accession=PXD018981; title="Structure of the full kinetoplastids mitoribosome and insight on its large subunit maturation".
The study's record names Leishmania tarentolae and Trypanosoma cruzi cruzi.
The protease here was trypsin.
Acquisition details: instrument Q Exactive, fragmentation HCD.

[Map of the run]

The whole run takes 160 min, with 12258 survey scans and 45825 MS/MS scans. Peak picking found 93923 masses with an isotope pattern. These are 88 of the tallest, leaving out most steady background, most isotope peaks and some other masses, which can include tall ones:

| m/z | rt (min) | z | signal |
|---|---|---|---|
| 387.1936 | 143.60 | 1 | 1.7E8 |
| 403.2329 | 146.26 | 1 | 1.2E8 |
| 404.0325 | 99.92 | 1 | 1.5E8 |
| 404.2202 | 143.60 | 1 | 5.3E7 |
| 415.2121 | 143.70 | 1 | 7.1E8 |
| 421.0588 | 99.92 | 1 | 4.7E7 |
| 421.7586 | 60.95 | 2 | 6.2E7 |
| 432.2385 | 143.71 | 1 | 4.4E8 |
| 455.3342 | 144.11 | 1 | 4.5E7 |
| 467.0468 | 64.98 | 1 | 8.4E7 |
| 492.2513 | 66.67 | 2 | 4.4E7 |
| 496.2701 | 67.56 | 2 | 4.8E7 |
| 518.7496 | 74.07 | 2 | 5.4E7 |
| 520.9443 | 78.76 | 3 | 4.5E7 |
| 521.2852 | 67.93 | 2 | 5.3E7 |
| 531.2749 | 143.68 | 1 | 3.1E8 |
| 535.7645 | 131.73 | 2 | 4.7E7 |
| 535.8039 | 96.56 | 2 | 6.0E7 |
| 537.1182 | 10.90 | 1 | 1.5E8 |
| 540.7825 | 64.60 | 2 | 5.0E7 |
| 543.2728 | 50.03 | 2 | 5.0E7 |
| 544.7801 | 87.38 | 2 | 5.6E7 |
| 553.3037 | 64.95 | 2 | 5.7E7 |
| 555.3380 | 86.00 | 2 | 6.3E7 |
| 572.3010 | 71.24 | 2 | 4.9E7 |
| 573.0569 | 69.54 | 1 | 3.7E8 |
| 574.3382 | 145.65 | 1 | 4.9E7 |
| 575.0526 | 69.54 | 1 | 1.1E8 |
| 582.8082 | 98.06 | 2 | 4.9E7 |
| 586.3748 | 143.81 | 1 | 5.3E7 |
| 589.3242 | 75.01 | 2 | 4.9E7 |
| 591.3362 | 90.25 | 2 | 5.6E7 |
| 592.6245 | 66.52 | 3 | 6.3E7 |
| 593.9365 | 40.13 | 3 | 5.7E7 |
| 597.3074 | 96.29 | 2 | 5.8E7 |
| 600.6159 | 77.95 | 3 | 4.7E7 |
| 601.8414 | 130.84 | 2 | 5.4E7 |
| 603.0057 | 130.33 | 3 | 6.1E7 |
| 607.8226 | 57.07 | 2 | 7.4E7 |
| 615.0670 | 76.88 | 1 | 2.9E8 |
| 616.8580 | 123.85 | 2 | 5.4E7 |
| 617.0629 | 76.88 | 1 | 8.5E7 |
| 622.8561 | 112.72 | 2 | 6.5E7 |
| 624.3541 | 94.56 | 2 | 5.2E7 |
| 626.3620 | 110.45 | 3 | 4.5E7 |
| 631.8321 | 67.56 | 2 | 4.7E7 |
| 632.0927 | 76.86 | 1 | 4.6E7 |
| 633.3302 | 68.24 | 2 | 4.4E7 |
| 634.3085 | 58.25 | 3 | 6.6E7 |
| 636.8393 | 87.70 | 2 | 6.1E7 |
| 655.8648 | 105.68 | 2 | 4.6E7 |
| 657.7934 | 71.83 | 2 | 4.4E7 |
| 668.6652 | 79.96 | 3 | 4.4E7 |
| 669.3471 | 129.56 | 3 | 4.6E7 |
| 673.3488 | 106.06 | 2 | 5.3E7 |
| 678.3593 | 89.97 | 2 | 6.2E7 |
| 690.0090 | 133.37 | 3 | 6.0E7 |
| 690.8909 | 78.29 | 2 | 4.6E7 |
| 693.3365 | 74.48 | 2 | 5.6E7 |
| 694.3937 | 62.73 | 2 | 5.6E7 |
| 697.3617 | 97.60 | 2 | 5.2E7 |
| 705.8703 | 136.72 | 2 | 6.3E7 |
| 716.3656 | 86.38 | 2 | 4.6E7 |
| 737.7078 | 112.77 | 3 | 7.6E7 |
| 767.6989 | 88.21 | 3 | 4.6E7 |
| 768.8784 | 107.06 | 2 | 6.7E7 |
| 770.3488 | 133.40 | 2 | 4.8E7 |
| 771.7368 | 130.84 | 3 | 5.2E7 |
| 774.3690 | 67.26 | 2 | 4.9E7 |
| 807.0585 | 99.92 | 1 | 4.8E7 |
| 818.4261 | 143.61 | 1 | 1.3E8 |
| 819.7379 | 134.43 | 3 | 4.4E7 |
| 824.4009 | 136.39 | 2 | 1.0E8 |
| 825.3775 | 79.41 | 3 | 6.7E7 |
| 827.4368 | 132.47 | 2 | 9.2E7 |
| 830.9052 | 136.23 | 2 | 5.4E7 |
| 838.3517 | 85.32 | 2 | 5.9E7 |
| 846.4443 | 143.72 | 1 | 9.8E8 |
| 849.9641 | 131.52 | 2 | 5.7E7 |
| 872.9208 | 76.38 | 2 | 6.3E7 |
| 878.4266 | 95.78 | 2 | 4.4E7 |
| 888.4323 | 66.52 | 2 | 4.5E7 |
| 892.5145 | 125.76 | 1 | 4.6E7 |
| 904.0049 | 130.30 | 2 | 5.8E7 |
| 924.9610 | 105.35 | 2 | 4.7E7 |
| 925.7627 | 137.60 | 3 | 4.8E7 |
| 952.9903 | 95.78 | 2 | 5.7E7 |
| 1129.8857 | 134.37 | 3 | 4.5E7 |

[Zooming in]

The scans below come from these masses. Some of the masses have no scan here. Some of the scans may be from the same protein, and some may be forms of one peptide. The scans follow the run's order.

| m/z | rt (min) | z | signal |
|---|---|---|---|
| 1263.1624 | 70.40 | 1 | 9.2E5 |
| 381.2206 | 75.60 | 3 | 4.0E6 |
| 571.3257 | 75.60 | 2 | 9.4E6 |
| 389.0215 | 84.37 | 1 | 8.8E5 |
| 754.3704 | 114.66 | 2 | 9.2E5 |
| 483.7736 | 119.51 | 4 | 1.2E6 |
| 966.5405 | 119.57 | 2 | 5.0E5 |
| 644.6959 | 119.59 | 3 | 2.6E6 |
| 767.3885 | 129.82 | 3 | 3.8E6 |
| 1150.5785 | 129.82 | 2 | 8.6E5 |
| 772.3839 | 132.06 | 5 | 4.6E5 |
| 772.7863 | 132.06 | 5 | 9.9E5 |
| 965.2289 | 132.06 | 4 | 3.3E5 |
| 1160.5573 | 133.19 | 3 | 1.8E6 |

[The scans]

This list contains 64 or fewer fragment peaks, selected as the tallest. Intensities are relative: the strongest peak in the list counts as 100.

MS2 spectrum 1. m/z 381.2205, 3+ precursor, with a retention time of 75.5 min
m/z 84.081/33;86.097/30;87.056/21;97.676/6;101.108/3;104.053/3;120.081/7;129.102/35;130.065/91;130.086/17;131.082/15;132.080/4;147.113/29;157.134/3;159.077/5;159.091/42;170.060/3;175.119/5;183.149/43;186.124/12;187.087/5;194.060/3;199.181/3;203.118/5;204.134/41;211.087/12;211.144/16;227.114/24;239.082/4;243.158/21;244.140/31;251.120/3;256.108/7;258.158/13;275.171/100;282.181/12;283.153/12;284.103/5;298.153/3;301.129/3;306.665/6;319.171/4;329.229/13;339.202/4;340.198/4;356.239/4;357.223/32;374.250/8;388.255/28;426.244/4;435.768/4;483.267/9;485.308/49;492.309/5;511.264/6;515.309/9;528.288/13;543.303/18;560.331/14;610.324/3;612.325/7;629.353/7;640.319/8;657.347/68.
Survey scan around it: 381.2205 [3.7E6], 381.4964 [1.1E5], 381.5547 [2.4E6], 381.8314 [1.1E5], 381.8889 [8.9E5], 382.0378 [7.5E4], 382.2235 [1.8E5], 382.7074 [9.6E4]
Putative IDs:
  SRIWNPIAGK (prob. 99%)
Marked peaks:
m/z 84.081/33 immonium K-NH3;86.097/30 immonium L/I;87.056/21 immonium N;97.676/6 ?;101.108/3 immonium K;104.053/3 ?;120.081/7 ?;129.102/35 y1-H2O;130.065/91 ?;130.086/17 y1-NH3;131.082/15 ?;132.080/4 ?;147.113/29 y1;157.134/3 ?;159.077/5 ?;159.091/42 immonium W;170.060/3 ?;175.119/5 ?;183.149/43 internal PI-CO;186.124/12 y2-H2O;187.087/5 ?;194.060/3 ?;199.181/3 ?;203.118/5 ?;204.134/41 y2;211.087/12 ?;211.144/16 internal PI;227.114/24 b2-NH3;239.082/4 ?;243.158/21 y5^2;244.140/31 b2;251.120/3 ?;256.108/7 ?;258.158/13 ?;275.171/100 y3;282.181/12 internal PIA;283.153/12 ?;284.103/5 ?;298.153/3 ?;301.129/3 internal WN;306.665/6 ?;319.171/4 ?;329.229/13 a3;339.202/4 internal PIAG;340.198/4 b3-NH3;356.239/4 ?;357.223/32 b3;374.250/8 ?;388.255/28 y4;426.244/4 ?;435.768/4 ?;483.267/9 ?;485.308/49 y5;492.309/5 ?;511.264/6 internal IWNP;515.309/9 a4;528.288/13 ?;543.303/18 b4;560.331/14 ?;610.324/3 ?;612.325/7 ?;629.353/7 a5;640.319/8 b5-NH3;657.347/68 b5.

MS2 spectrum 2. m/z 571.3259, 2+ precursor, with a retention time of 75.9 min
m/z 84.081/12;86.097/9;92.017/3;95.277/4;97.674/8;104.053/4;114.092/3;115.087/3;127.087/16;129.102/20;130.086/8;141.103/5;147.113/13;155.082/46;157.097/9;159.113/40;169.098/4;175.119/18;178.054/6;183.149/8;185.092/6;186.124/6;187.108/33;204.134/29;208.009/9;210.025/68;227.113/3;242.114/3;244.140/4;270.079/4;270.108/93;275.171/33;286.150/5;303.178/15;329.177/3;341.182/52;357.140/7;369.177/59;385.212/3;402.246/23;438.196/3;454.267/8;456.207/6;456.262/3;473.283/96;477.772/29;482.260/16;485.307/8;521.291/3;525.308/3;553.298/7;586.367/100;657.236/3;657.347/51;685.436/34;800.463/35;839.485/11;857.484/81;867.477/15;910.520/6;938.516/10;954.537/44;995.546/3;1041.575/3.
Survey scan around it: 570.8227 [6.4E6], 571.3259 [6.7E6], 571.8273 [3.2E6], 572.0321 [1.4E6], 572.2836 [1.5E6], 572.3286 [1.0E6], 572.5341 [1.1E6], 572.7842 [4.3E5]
Putative IDs:
  VSPGDVIAVQR selected as M+1 (prob. 90%)
Marked peaks:
m/z 84.081/12 ?;86.097/9 immonium L/I;92.017/3 ?;95.277/4 ?;97.674/8 ?;104.053/4 ?;114.092/3 ?;115.087/3 ?;127.087/16 internal PG-CO;129.102/20 ?;130.086/8 ?;141.103/5 ?;147.113/13 ?;155.082/46 internal PG;157.097/9 internal SP-CO;159.113/40 a2;169.098/4 b2-H2O;175.119/18 y1;178.054/6 ?;183.149/8 ?;185.092/6 internal SP;186.124/6 ?;187.108/33 b2;204.134/29 ?;208.009/9 ?;210.025/68 ?;227.113/3 ?;242.114/3 internal SPG;244.140/4 ?;270.079/4 ?;270.108/93 internal PGD;275.171/33 ?;286.150/5 y2-NH3;303.178/15 y2;329.177/3 ?;341.182/52 b4;357.140/7 internal SPGD;369.177/59 internal PGDV;385.212/3 ?;402.246/23 y3;438.196/3 b5-H2O;454.267/8 ?;456.207/6 b5;456.262/3 ?;473.283/96 y4;477.772/29 y9^2;482.260/16 internal PGDVI;485.307/8 ?;521.291/3 y10^2;525.308/3 ?;553.298/7 internal PGDVIA;586.367/100 y5;657.236/3 ?;657.347/51 ?;685.436/34 y6;800.463/35 y7;839.485/11 ?;857.484/81 y8;867.477/15 ?;910.520/6 ?;938.516/10 ?;954.537/44 y9;995.546/3 ?;1041.575/3 y10.
Probable co-eluting peptide: SRIWNPIAGK (2+), giving y1 147.113, y2 204.134, b2 244.140, y3 275.171, y5 485.307, b5 657.347, b8 938.516, b9 995.546

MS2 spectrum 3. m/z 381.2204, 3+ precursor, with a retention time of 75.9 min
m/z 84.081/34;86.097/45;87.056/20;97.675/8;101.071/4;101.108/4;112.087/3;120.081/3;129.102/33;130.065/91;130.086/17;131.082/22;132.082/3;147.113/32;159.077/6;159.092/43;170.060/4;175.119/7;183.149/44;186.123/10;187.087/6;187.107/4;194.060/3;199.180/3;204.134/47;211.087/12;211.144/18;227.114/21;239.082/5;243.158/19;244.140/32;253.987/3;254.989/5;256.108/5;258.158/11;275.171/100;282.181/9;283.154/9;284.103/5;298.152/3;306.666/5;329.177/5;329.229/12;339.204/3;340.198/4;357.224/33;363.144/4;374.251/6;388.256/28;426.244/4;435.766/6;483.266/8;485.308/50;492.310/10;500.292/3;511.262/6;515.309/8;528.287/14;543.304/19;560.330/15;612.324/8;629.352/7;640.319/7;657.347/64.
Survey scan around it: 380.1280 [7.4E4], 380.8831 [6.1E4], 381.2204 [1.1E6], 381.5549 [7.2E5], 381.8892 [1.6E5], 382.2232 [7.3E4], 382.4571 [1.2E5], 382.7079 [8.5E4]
Same precursor as scan 1 and at about the same time. The peaks in common include scan 1's b4, b5, y1, y2, y3, y4, y5 and y5^2.
Putative IDs:
  SRIWNPIAGK (prob. 99%)
Marked peaks:
m/z 84.081/34 immonium K-NH3;86.097/45 immonium L/I;87.056/20 immonium N;97.675/8 ?;101.071/4 ?;101.108/4 immonium K;112.087/3 immonium R-NH3;120.081/3 ?;129.102/33 y1-H2O;130.065/91 ?;130.086/17 y1-NH3;131.082/22 ?;132.082/3 ?;147.113/32 y1;159.077/6 ?;159.092/43 immonium W;170.060/4 ?;175.119/7 ?;183.149/44 internal PI-CO;186.123/10 y2-H2O;187.087/6 ?;187.107/4 y2-NH3;194.060/3 ?;199.180/3 ?;204.134/47 y2;211.087/12 ?;211.144/18 internal PI;227.114/21 b2-NH3;239.082/5 ?;243.158/19 y5^2;244.140/32 b2;253.987/3 ?;254.989/5 ?;256.108/5 ?;258.158/11 ?;275.171/100 y3;282.181/9 internal PIA;283.154/9 ?;284.103/5 ?;298.152/3 ?;306.666/5 ?;329.177/5 b5^2;329.229/12 a3;339.204/3 internal PIAG;340.198/4 b3-NH3;357.224/33 b3;363.144/4 ?;374.251/6 ?;388.256/28 y4;426.244/4 ?;435.766/6 ?;483.266/8 ?;485.308/50 y5;492.310/10 ?;500.292/3 ?;511.262/6 ?;515.309/8 a4;528.287/14 ?;543.304/19 b4;560.330/15 ?;612.324/8 ?;629.352/7 a5;640.319/7 b5-NH3;657.347/64 b5.

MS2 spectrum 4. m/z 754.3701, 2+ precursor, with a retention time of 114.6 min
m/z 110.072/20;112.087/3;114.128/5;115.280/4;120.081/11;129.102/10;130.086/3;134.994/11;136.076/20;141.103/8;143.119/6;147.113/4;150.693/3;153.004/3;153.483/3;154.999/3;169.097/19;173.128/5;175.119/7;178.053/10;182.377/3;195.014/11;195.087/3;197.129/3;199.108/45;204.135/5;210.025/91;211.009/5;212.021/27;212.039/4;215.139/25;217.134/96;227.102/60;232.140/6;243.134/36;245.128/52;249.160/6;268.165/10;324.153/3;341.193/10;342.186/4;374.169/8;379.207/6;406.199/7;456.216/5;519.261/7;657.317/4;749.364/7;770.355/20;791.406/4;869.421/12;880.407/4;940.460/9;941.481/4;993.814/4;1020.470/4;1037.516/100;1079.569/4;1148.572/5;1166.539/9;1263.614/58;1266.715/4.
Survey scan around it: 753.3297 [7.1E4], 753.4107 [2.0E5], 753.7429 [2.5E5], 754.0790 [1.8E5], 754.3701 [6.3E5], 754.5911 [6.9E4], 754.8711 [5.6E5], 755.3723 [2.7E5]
Putative IDs:
  PFPEPAVNNYFGR (prob. 99%)
Marked peaks:
m/z 110.072/20 ?;112.087/3 immonium R-NH3;114.128/5 ?;115.280/4 ?;120.081/11 immonium F;129.102/10 ?;130.086/3 ?;134.994/11 ?;136.076/20 immonium Y;141.103/8 internal PA-CO;143.119/6 ?;147.113/4 ?;150.693/3 ?;153.004/3 ?;153.483/3 ?;154.999/3 ?;169.097/19 internal PA;173.128/5 ?;175.119/7 y1;178.053/10 ?;182.377/3 ?;195.014/11 ?;195.087/3 ?;197.129/3 ?;199.108/45 internal PE-CO;204.135/5 ?;210.025/91 ?;211.009/5 ?;212.021/27 ?;212.039/4 ?;215.139/25 ?;217.134/96 a2;227.102/60 internal PE;232.140/6 y2;243.134/36 ?;245.128/52 b2;249.160/6 ?;268.165/10 internal PAV;324.153/3 internal PEP;341.193/10 ?;342.186/4 b3;374.169/8 internal FPE;379.207/6 y3;406.199/7 ?;456.216/5 ?;519.261/7 y9^2;657.317/4 ?;749.364/7 ?;770.355/20 y6;791.406/4 ?;869.421/12 y7;880.407/4 ?;940.460/9 y8;941.481/4 ?;993.814/4 ?;1020.470/4 ?;1037.516/100 y9;1079.569/4 ?;1148.572/5 ?;1166.539/9 y10;1263.614/58 y11;1266.715/4 ?.

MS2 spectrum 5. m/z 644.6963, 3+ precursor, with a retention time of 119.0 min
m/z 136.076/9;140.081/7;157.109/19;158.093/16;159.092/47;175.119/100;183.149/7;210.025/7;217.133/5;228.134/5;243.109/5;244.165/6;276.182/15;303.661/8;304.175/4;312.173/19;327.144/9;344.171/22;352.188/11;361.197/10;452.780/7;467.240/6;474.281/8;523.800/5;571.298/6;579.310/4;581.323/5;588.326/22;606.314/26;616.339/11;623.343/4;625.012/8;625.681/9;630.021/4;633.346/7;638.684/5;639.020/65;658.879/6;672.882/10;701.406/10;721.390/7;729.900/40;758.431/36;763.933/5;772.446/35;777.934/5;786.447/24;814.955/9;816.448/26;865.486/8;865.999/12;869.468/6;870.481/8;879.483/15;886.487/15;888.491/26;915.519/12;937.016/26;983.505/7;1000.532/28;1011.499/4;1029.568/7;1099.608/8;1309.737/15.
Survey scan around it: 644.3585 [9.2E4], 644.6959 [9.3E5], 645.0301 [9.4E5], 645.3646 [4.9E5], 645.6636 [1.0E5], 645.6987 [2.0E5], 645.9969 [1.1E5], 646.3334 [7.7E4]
Putative IDs:
  RFYRPLVNQGINLWR (prob. 99%)
Marked peaks:
m/z 136.076/9 immonium Y;140.081/7 ?;157.109/19 y1-H2O;158.093/16 y1-NH3;159.092/47 immonium W;175.119/100 y1;183.149/7 ?;210.025/7 ?;217.133/5 ?;228.134/5 internal IN;243.109/5 internal NQ;244.165/6 ?;276.182/15 a2;303.661/8 b4-NH3^2;304.175/4 b2;312.173/19 b4^2;327.144/9 ?;344.171/22 y2-NH3;352.188/11 b5-NH3^2;361.197/10 y2;452.780/7 ?;467.240/6 b3;474.281/8 y3;523.800/5 b8^2;571.298/6 y4-NH3;579.310/4 b9-NH3^2;581.323/5 ?;588.326/22 y4;606.314/26 b4-NH3;616.339/11 b10^2;623.343/4 b4;625.012/8 ?;625.681/9 ?;630.021/4 ?;633.346/7 ?;638.684/5 prec-H2O^3;639.020/65 prec-NH3^3;658.879/6 ?;672.882/10 b11^2;701.406/10 y5;721.390/7 b12-NH3^2;729.900/40 b12^2;758.431/36 y6;763.933/5 ?;772.446/35 ?;777.934/5 b13-NH3^2;786.447/24 b13^2;814.955/9 y13^2;816.448/26 b6-NH3;865.486/8 ?;865.999/12 ?;869.468/6 y7-NH3;870.481/8 b14-H2O^2;879.483/15 b14^2;886.487/15 y7;888.491/26 y14^2;915.519/12 b7-NH3;937.016/26 ?;983.505/7 y8-NH3;1000.532/28 y8;1011.499/4 ?;1029.568/7 b8-NH3;1099.608/8 y9;1309.737/15 y11.

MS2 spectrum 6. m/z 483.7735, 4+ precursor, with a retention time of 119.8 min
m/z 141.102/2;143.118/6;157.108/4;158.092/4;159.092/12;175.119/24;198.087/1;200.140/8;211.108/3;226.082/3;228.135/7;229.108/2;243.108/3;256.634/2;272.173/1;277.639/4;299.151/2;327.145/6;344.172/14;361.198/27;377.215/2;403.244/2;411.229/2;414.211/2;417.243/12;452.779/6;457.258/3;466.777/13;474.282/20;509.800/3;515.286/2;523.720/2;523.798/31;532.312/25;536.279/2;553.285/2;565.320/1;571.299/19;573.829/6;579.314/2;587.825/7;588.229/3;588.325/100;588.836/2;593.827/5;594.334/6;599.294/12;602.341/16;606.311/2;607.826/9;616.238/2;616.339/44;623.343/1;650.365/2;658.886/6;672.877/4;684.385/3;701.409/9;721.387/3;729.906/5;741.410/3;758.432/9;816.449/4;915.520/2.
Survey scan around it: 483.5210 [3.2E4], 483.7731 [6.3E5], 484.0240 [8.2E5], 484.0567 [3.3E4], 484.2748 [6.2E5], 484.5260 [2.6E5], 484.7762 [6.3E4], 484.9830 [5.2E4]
The same neutral mass as scan 5, in a different charge state. The peaks in common include that scan's b11^2, b12^2, y1, y2, y3, y4, y5 and y6.
Putative IDs:
  RFYRPLVNQGINLWR (prob. 99%)
Marked peaks:
m/z 141.102/2 ?;143.118/6 ?;157.108/4 y1-H2O;158.092/4 y1-NH3;159.092/12 immonium W;175.119/24 y1;198.087/1 ?;200.140/8 internal IN-CO;211.108/3 ?;226.082/3 ?;228.135/7 internal IN;229.108/2 ?;243.108/3 internal NQ;256.634/2 ?;272.173/1 ?;277.639/4 ?;299.151/2 ?;327.145/6 ?;344.172/14 y2-NH3;361.198/27 y2;377.215/2 ?;403.244/2 ?;411.229/2 b10^3;414.211/2 internal NLW;417.243/12 b6^2;452.779/6 ?;457.258/3 y3-NH3;466.777/13 b7^2;474.282/20 y3;509.800/3 ?;515.286/2 b8-NH3^2;523.720/2 ?;523.798/31 b8^2;532.312/25 ?;536.279/2 ?;553.285/2 ?;565.320/1 ?;571.299/19 y4-NH3;573.829/6 ?;579.314/2 b9-NH3^2;587.825/7 b9^2;588.229/3 ?;588.325/100 y4;588.836/2 ?;593.827/5 ?;594.334/6 ?;599.294/12 ?;602.341/16 ?;606.311/2 b4-NH3;607.826/9 b10-NH3^2;616.238/2 ?;616.339/44 b10^2;623.343/1 b4;650.365/2 ?;658.886/6 ?;672.877/4 b11^2;684.385/3 y5-NH3;701.409/9 y5;721.387/3 b12-NH3^2;729.906/5 b12^2;741.410/3 y6-NH3;758.432/9 y6;816.449/4 b6-NH3;915.520/2 b7-NH3.

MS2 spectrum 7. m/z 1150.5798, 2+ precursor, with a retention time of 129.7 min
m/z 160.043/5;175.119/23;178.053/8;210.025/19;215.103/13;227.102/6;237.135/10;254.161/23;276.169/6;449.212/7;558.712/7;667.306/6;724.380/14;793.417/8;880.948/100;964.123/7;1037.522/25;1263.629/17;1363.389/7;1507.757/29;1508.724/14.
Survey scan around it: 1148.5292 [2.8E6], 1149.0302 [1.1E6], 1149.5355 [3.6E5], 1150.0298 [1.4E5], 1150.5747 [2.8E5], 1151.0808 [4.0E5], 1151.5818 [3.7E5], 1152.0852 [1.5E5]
Putative IDs:
  DVIPDPRPFPEPAVNNYFGR (prob. 90%)
Marked peaks:
m/z 160.043/5 ?;175.119/23 y1;178.053/8 ?;210.025/19 ?;215.103/13 b2;227.102/6 internal PE;237.135/10 ?;254.161/23 internal PR;276.169/6 ?;449.212/7 ?;558.712/7 ?;667.306/6 ?;724.380/14 internal PRPFPE;793.417/8 b7;880.948/100 y15^2;964.123/7 ?;1037.522/25 b9;1263.629/17 b11;1363.389/7 ?;1507.757/29 y13;1508.724/14 ?.

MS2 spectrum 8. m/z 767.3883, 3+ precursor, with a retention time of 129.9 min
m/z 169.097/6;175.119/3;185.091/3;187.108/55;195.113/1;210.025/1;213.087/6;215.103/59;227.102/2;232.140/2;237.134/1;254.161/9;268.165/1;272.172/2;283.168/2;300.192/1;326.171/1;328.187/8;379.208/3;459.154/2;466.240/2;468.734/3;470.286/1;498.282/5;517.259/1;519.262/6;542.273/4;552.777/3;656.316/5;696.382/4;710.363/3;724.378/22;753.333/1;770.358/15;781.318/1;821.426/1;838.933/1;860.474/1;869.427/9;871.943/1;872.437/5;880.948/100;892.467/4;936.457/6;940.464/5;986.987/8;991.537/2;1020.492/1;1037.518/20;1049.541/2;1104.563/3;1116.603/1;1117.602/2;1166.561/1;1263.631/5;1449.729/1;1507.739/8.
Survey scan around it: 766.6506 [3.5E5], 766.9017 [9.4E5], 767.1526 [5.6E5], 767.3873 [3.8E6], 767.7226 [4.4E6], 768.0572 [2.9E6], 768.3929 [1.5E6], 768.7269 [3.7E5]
Same neutral mass as scan 7, at another charge and at about the same time. Shared peaks include scan 7's b2, b11, y1, y13 and y15^2.
Putative IDs:
  DVIPDPRPFPEPAVNNYFGR (prob. 99%)
Marked peaks:
m/z 169.097/6 internal PA;175.119/3 y1;185.091/3 internal PD-CO;187.108/55 a2;195.113/1 ?;210.025/1 ?;213.087/6 internal PD;215.103/59 b2;227.102/2 internal PE;232.140/2 y2;237.134/1 ?;254.161/9 internal PR;268.165/1 internal PAV;272.172/2 ?;283.168/2 ?;300.192/1 a3;326.171/1 internal IPD;328.187/8 b3;379.208/3 y3;459.154/2 ?;466.240/2 internal PDPR;468.734/3 ?;470.286/1 ?;498.282/5 internal PRPF;517.259/1 ?;519.262/6 y9^2;542.273/4 y4;552.777/3 ?;656.316/5 y5;696.382/4 ?;710.363/3 internal PDPRPF;724.378/22 internal PRPFPE;753.333/1 y6-NH3;770.358/15 y6;781.318/1 ?;821.426/1 ?;838.933/1 ?;860.474/1 ?;869.427/9 y7;871.943/1 y15-H2O^2;872.437/5 y15-NH3^2;880.948/100 y15^2;892.467/4 ?;936.457/6 ?;940.464/5 y8;986.987/8 y17^2;991.537/2 ?;1020.492/1 y9-NH3;1037.518/20 y9;1049.541/2 ?;1104.563/3 ?;1116.603/1 ?;1117.602/2 ?;1166.561/1 y10;1263.631/5 b11;1449.729/1 ?;1507.739/8 y13.

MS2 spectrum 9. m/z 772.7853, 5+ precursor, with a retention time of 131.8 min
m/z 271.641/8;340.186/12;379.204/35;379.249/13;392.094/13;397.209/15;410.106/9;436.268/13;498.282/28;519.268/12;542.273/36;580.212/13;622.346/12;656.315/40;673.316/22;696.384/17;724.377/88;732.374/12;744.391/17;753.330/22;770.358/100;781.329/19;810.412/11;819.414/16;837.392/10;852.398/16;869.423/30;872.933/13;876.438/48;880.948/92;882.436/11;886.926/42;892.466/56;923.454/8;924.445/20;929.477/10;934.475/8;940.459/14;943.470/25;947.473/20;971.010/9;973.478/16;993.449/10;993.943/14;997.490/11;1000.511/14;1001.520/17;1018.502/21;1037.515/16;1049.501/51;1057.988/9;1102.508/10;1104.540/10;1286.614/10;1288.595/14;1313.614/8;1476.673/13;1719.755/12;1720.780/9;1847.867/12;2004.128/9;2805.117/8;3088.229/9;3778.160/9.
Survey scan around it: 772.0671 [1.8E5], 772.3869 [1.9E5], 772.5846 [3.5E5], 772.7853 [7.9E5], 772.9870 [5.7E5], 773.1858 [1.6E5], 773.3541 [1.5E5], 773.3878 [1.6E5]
Putative IDs:
  LHKGWSTWEYNRDVIPDPRPFPEPAVNNYFGR selected as M+2 (prob. 99%)
Marked peaks:
m/z 271.641/8 y4^2;340.186/12 ?;379.204/35 y3;379.249/13 b3;392.094/13 ?;397.209/15 b7-NH3^2;410.106/9 ?;436.268/13 b4;498.282/28 internal PRPF;519.268/12 y9^2;542.273/36 y4;580.212/13 ?;622.346/12 b5;656.315/40 y5;673.316/22 ?;696.384/17 ?;724.377/88 internal PRPFPE;732.374/12 b18^3;744.391/17 ?;753.330/22 y6-NH3;770.358/100 y6;781.329/19 ?;810.412/11 b7;819.414/16 y21^3;837.392/10 b13^2;852.398/16 y7-NH3;869.423/30 y7;872.933/13 ?;876.438/48 ?;880.948/92 y15^2;882.436/11 ?;886.926/42 b14^2;892.466/56 ?;923.454/8 y8-NH3;924.445/20 ?;929.477/10 ?;934.475/8 b15-H2O^2;940.459/14 y8;943.470/25 b15^2;947.473/20 ?;971.010/9 ?;973.478/16 b24^3;993.449/10 ?;993.943/14 ?;997.490/11 ?;1000.511/14 ?;1001.520/17 ?;1018.502/21 ?;1037.515/16 y9;1049.501/51 b17^2;1057.988/9 ?;1102.508/10 ?;1104.540/10 ?;1286.614/10 ?;1288.595/14 b10;1313.614/8 ?;1476.673/13 ?;1719.755/12 ?;1720.780/9 ?;1847.867/12 ?;2004.128/9 ?;2805.117/8 ?;3088.229/9 ?;3778.160/9 ?.

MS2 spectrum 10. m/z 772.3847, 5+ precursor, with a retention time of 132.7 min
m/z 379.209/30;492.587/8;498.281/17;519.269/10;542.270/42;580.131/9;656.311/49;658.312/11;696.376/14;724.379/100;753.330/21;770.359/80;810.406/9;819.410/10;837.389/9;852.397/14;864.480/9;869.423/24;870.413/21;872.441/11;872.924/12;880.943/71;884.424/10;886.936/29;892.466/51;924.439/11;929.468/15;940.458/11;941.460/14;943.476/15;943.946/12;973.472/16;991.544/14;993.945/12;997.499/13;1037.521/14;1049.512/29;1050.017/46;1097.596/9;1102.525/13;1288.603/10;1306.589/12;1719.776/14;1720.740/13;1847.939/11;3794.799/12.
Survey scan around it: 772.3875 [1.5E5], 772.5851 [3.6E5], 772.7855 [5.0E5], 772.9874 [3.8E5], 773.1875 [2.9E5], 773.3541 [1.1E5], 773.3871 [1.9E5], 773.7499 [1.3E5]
Against scan 8, this peptide measures about 1557.74 Da heavier. Recurring here: scan 8's y4, y5, y6, y7, y8, y9, y9^2 and y15^2.
Putative IDs:
  LHKGWSTWEYNRDVIPDPRPFPEPAVNNYFGR (prob. 90%)
Marked peaks:
m/z 379.209/30 y3;492.587/8 ?;498.281/17 internal PRPF;519.269/10 y9^2;542.270/42 y4;580.131/9 ?;656.311/49 y5;658.312/11 ?;696.376/14 ?;724.379/100 internal PRPFPE;753.330/21 y6-NH3;770.359/80 y6;810.406/9 ?;819.410/10 y21^3;837.389/9 b13^2;852.397/14 y7-NH3;864.480/9 ?;869.423/24 y7;870.413/21 ?;872.441/11 y15-NH3^2;872.924/12 ?;880.943/71 y15^2;884.424/10 ?;886.936/29 b14^2;892.466/51 ?;924.439/11 ?;929.468/15 y16-H2O^2;940.458/11 y8;941.460/14 ?;943.476/15 b15^2;943.946/12 ?;973.472/16 b24^3;991.544/14 ?;993.945/12 ?;997.499/13 ?;1037.521/14 y9;1049.512/29 b17^2;1050.017/46 b17^2+i;1097.596/9 ?;1102.525/13 ?;1288.603/10 b10;1306.589/12 ?;1719.776/14 ?;1720.740/13 ?;1847.939/11 ?;3794.799/12 ?.

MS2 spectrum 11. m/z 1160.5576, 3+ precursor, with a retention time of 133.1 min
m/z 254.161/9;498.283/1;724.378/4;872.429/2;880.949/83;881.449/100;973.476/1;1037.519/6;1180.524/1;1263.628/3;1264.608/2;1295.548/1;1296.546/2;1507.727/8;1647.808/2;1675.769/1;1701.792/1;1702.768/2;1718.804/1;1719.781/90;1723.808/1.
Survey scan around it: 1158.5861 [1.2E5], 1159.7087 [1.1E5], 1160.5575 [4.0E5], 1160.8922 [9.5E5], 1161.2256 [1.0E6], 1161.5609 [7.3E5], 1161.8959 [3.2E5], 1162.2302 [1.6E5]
Relative to scan 8, the neutral mass is about 1179.51 Da heavier. Recurring here: scan 8's y9, y13 and y15^2.
Putative IDs:
  GWSTWEYNRDVIPDPRPFPEPAVNNYFGR (prob. 60%)
Marked peaks:
m/z 254.161/9 internal PR;498.283/1 internal PRPF;724.378/4 internal PRPFPE;872.429/2 y15-NH3^2;880.949/83 y15^2;881.449/100 y15^2+i;973.476/1 ?;1037.519/6 y9;1180.524/1 b9;1263.628/3 ?;1264.608/2 ?;1295.548/1 b10;1296.546/2 b10+i;1507.727/8 y13;1647.808/2 ?;1675.769/1 ?;1701.792/1 ?;1702.768/2 b14-NH3;1718.804/1 ?;1719.781/90 b14;1723.808/1 ?.

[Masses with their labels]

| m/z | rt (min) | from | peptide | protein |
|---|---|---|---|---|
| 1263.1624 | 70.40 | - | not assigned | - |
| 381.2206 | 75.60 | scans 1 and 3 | SRIWNPIAGK | Large ribosomal subunit protein uL23m (A0A640KI00) |
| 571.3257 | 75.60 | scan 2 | VSPGDVIAVQR selected as M+1 | Large ribosomal subunit protein bL21m (A0A640KH80) |
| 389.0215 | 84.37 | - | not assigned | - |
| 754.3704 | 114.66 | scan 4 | PFPEPAVNNYFGR | Large ribosomal subunit protein uL23m (A0A640KI00) |
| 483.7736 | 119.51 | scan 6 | RFYRPLVNQGINLWR | Large ribosomal subunit protein uL23m (A0A640KI00) |
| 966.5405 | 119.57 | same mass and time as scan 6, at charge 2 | RFYRPLVNQGINLWR | Large ribosomal subunit protein uL23m (A0A640KI00) |
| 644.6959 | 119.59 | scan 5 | RFYRPLVNQGINLWR | Large ribosomal subunit protein uL23m (A0A640KI00) |
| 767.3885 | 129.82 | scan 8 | DVIPDPRPFPEPAVNNYFGR | Large ribosomal subunit protein uL23m (A0A640KI00) |
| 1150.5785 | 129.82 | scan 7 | DVIPDPRPFPEPAVNNYFGR | Large ribosomal subunit protein uL23m (A0A640KI00) |
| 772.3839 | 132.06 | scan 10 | LHKGWSTWEYNRDVIPDPRPFPEPAVNNYFGR | Large ribosomal subunit protein uL23m (A0A640KI00) |
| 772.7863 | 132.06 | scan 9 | LHKGWSTWEYNRDVIPDPRPFPEPAVNNYFGR selected as M+2 | Large ribosomal subunit protein uL23m (A0A640KI00) |
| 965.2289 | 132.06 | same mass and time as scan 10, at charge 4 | LHKGWSTWEYNRDVIPDPRPFPEPAVNNYFGR | Large ribosomal subunit protein uL23m (A0A640KI00) |
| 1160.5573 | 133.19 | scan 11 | GWSTWEYNRDVIPDPRPFPEPAVNNYFGR (uncertain) | Large ribosomal subunit protein uL23m (A0A640KI00), if the peptide is right |

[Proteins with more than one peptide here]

- Scans 1, 3, 4, 5, 6, 7, 8, 9 and 10: 5 peptides of Large ribosomal subunit protein uL23m (LtaPh_2509400, A0A640KI00). These scans cover residues 51-65 and 71-112 of its 256 residues. Scan 11 may belong here too.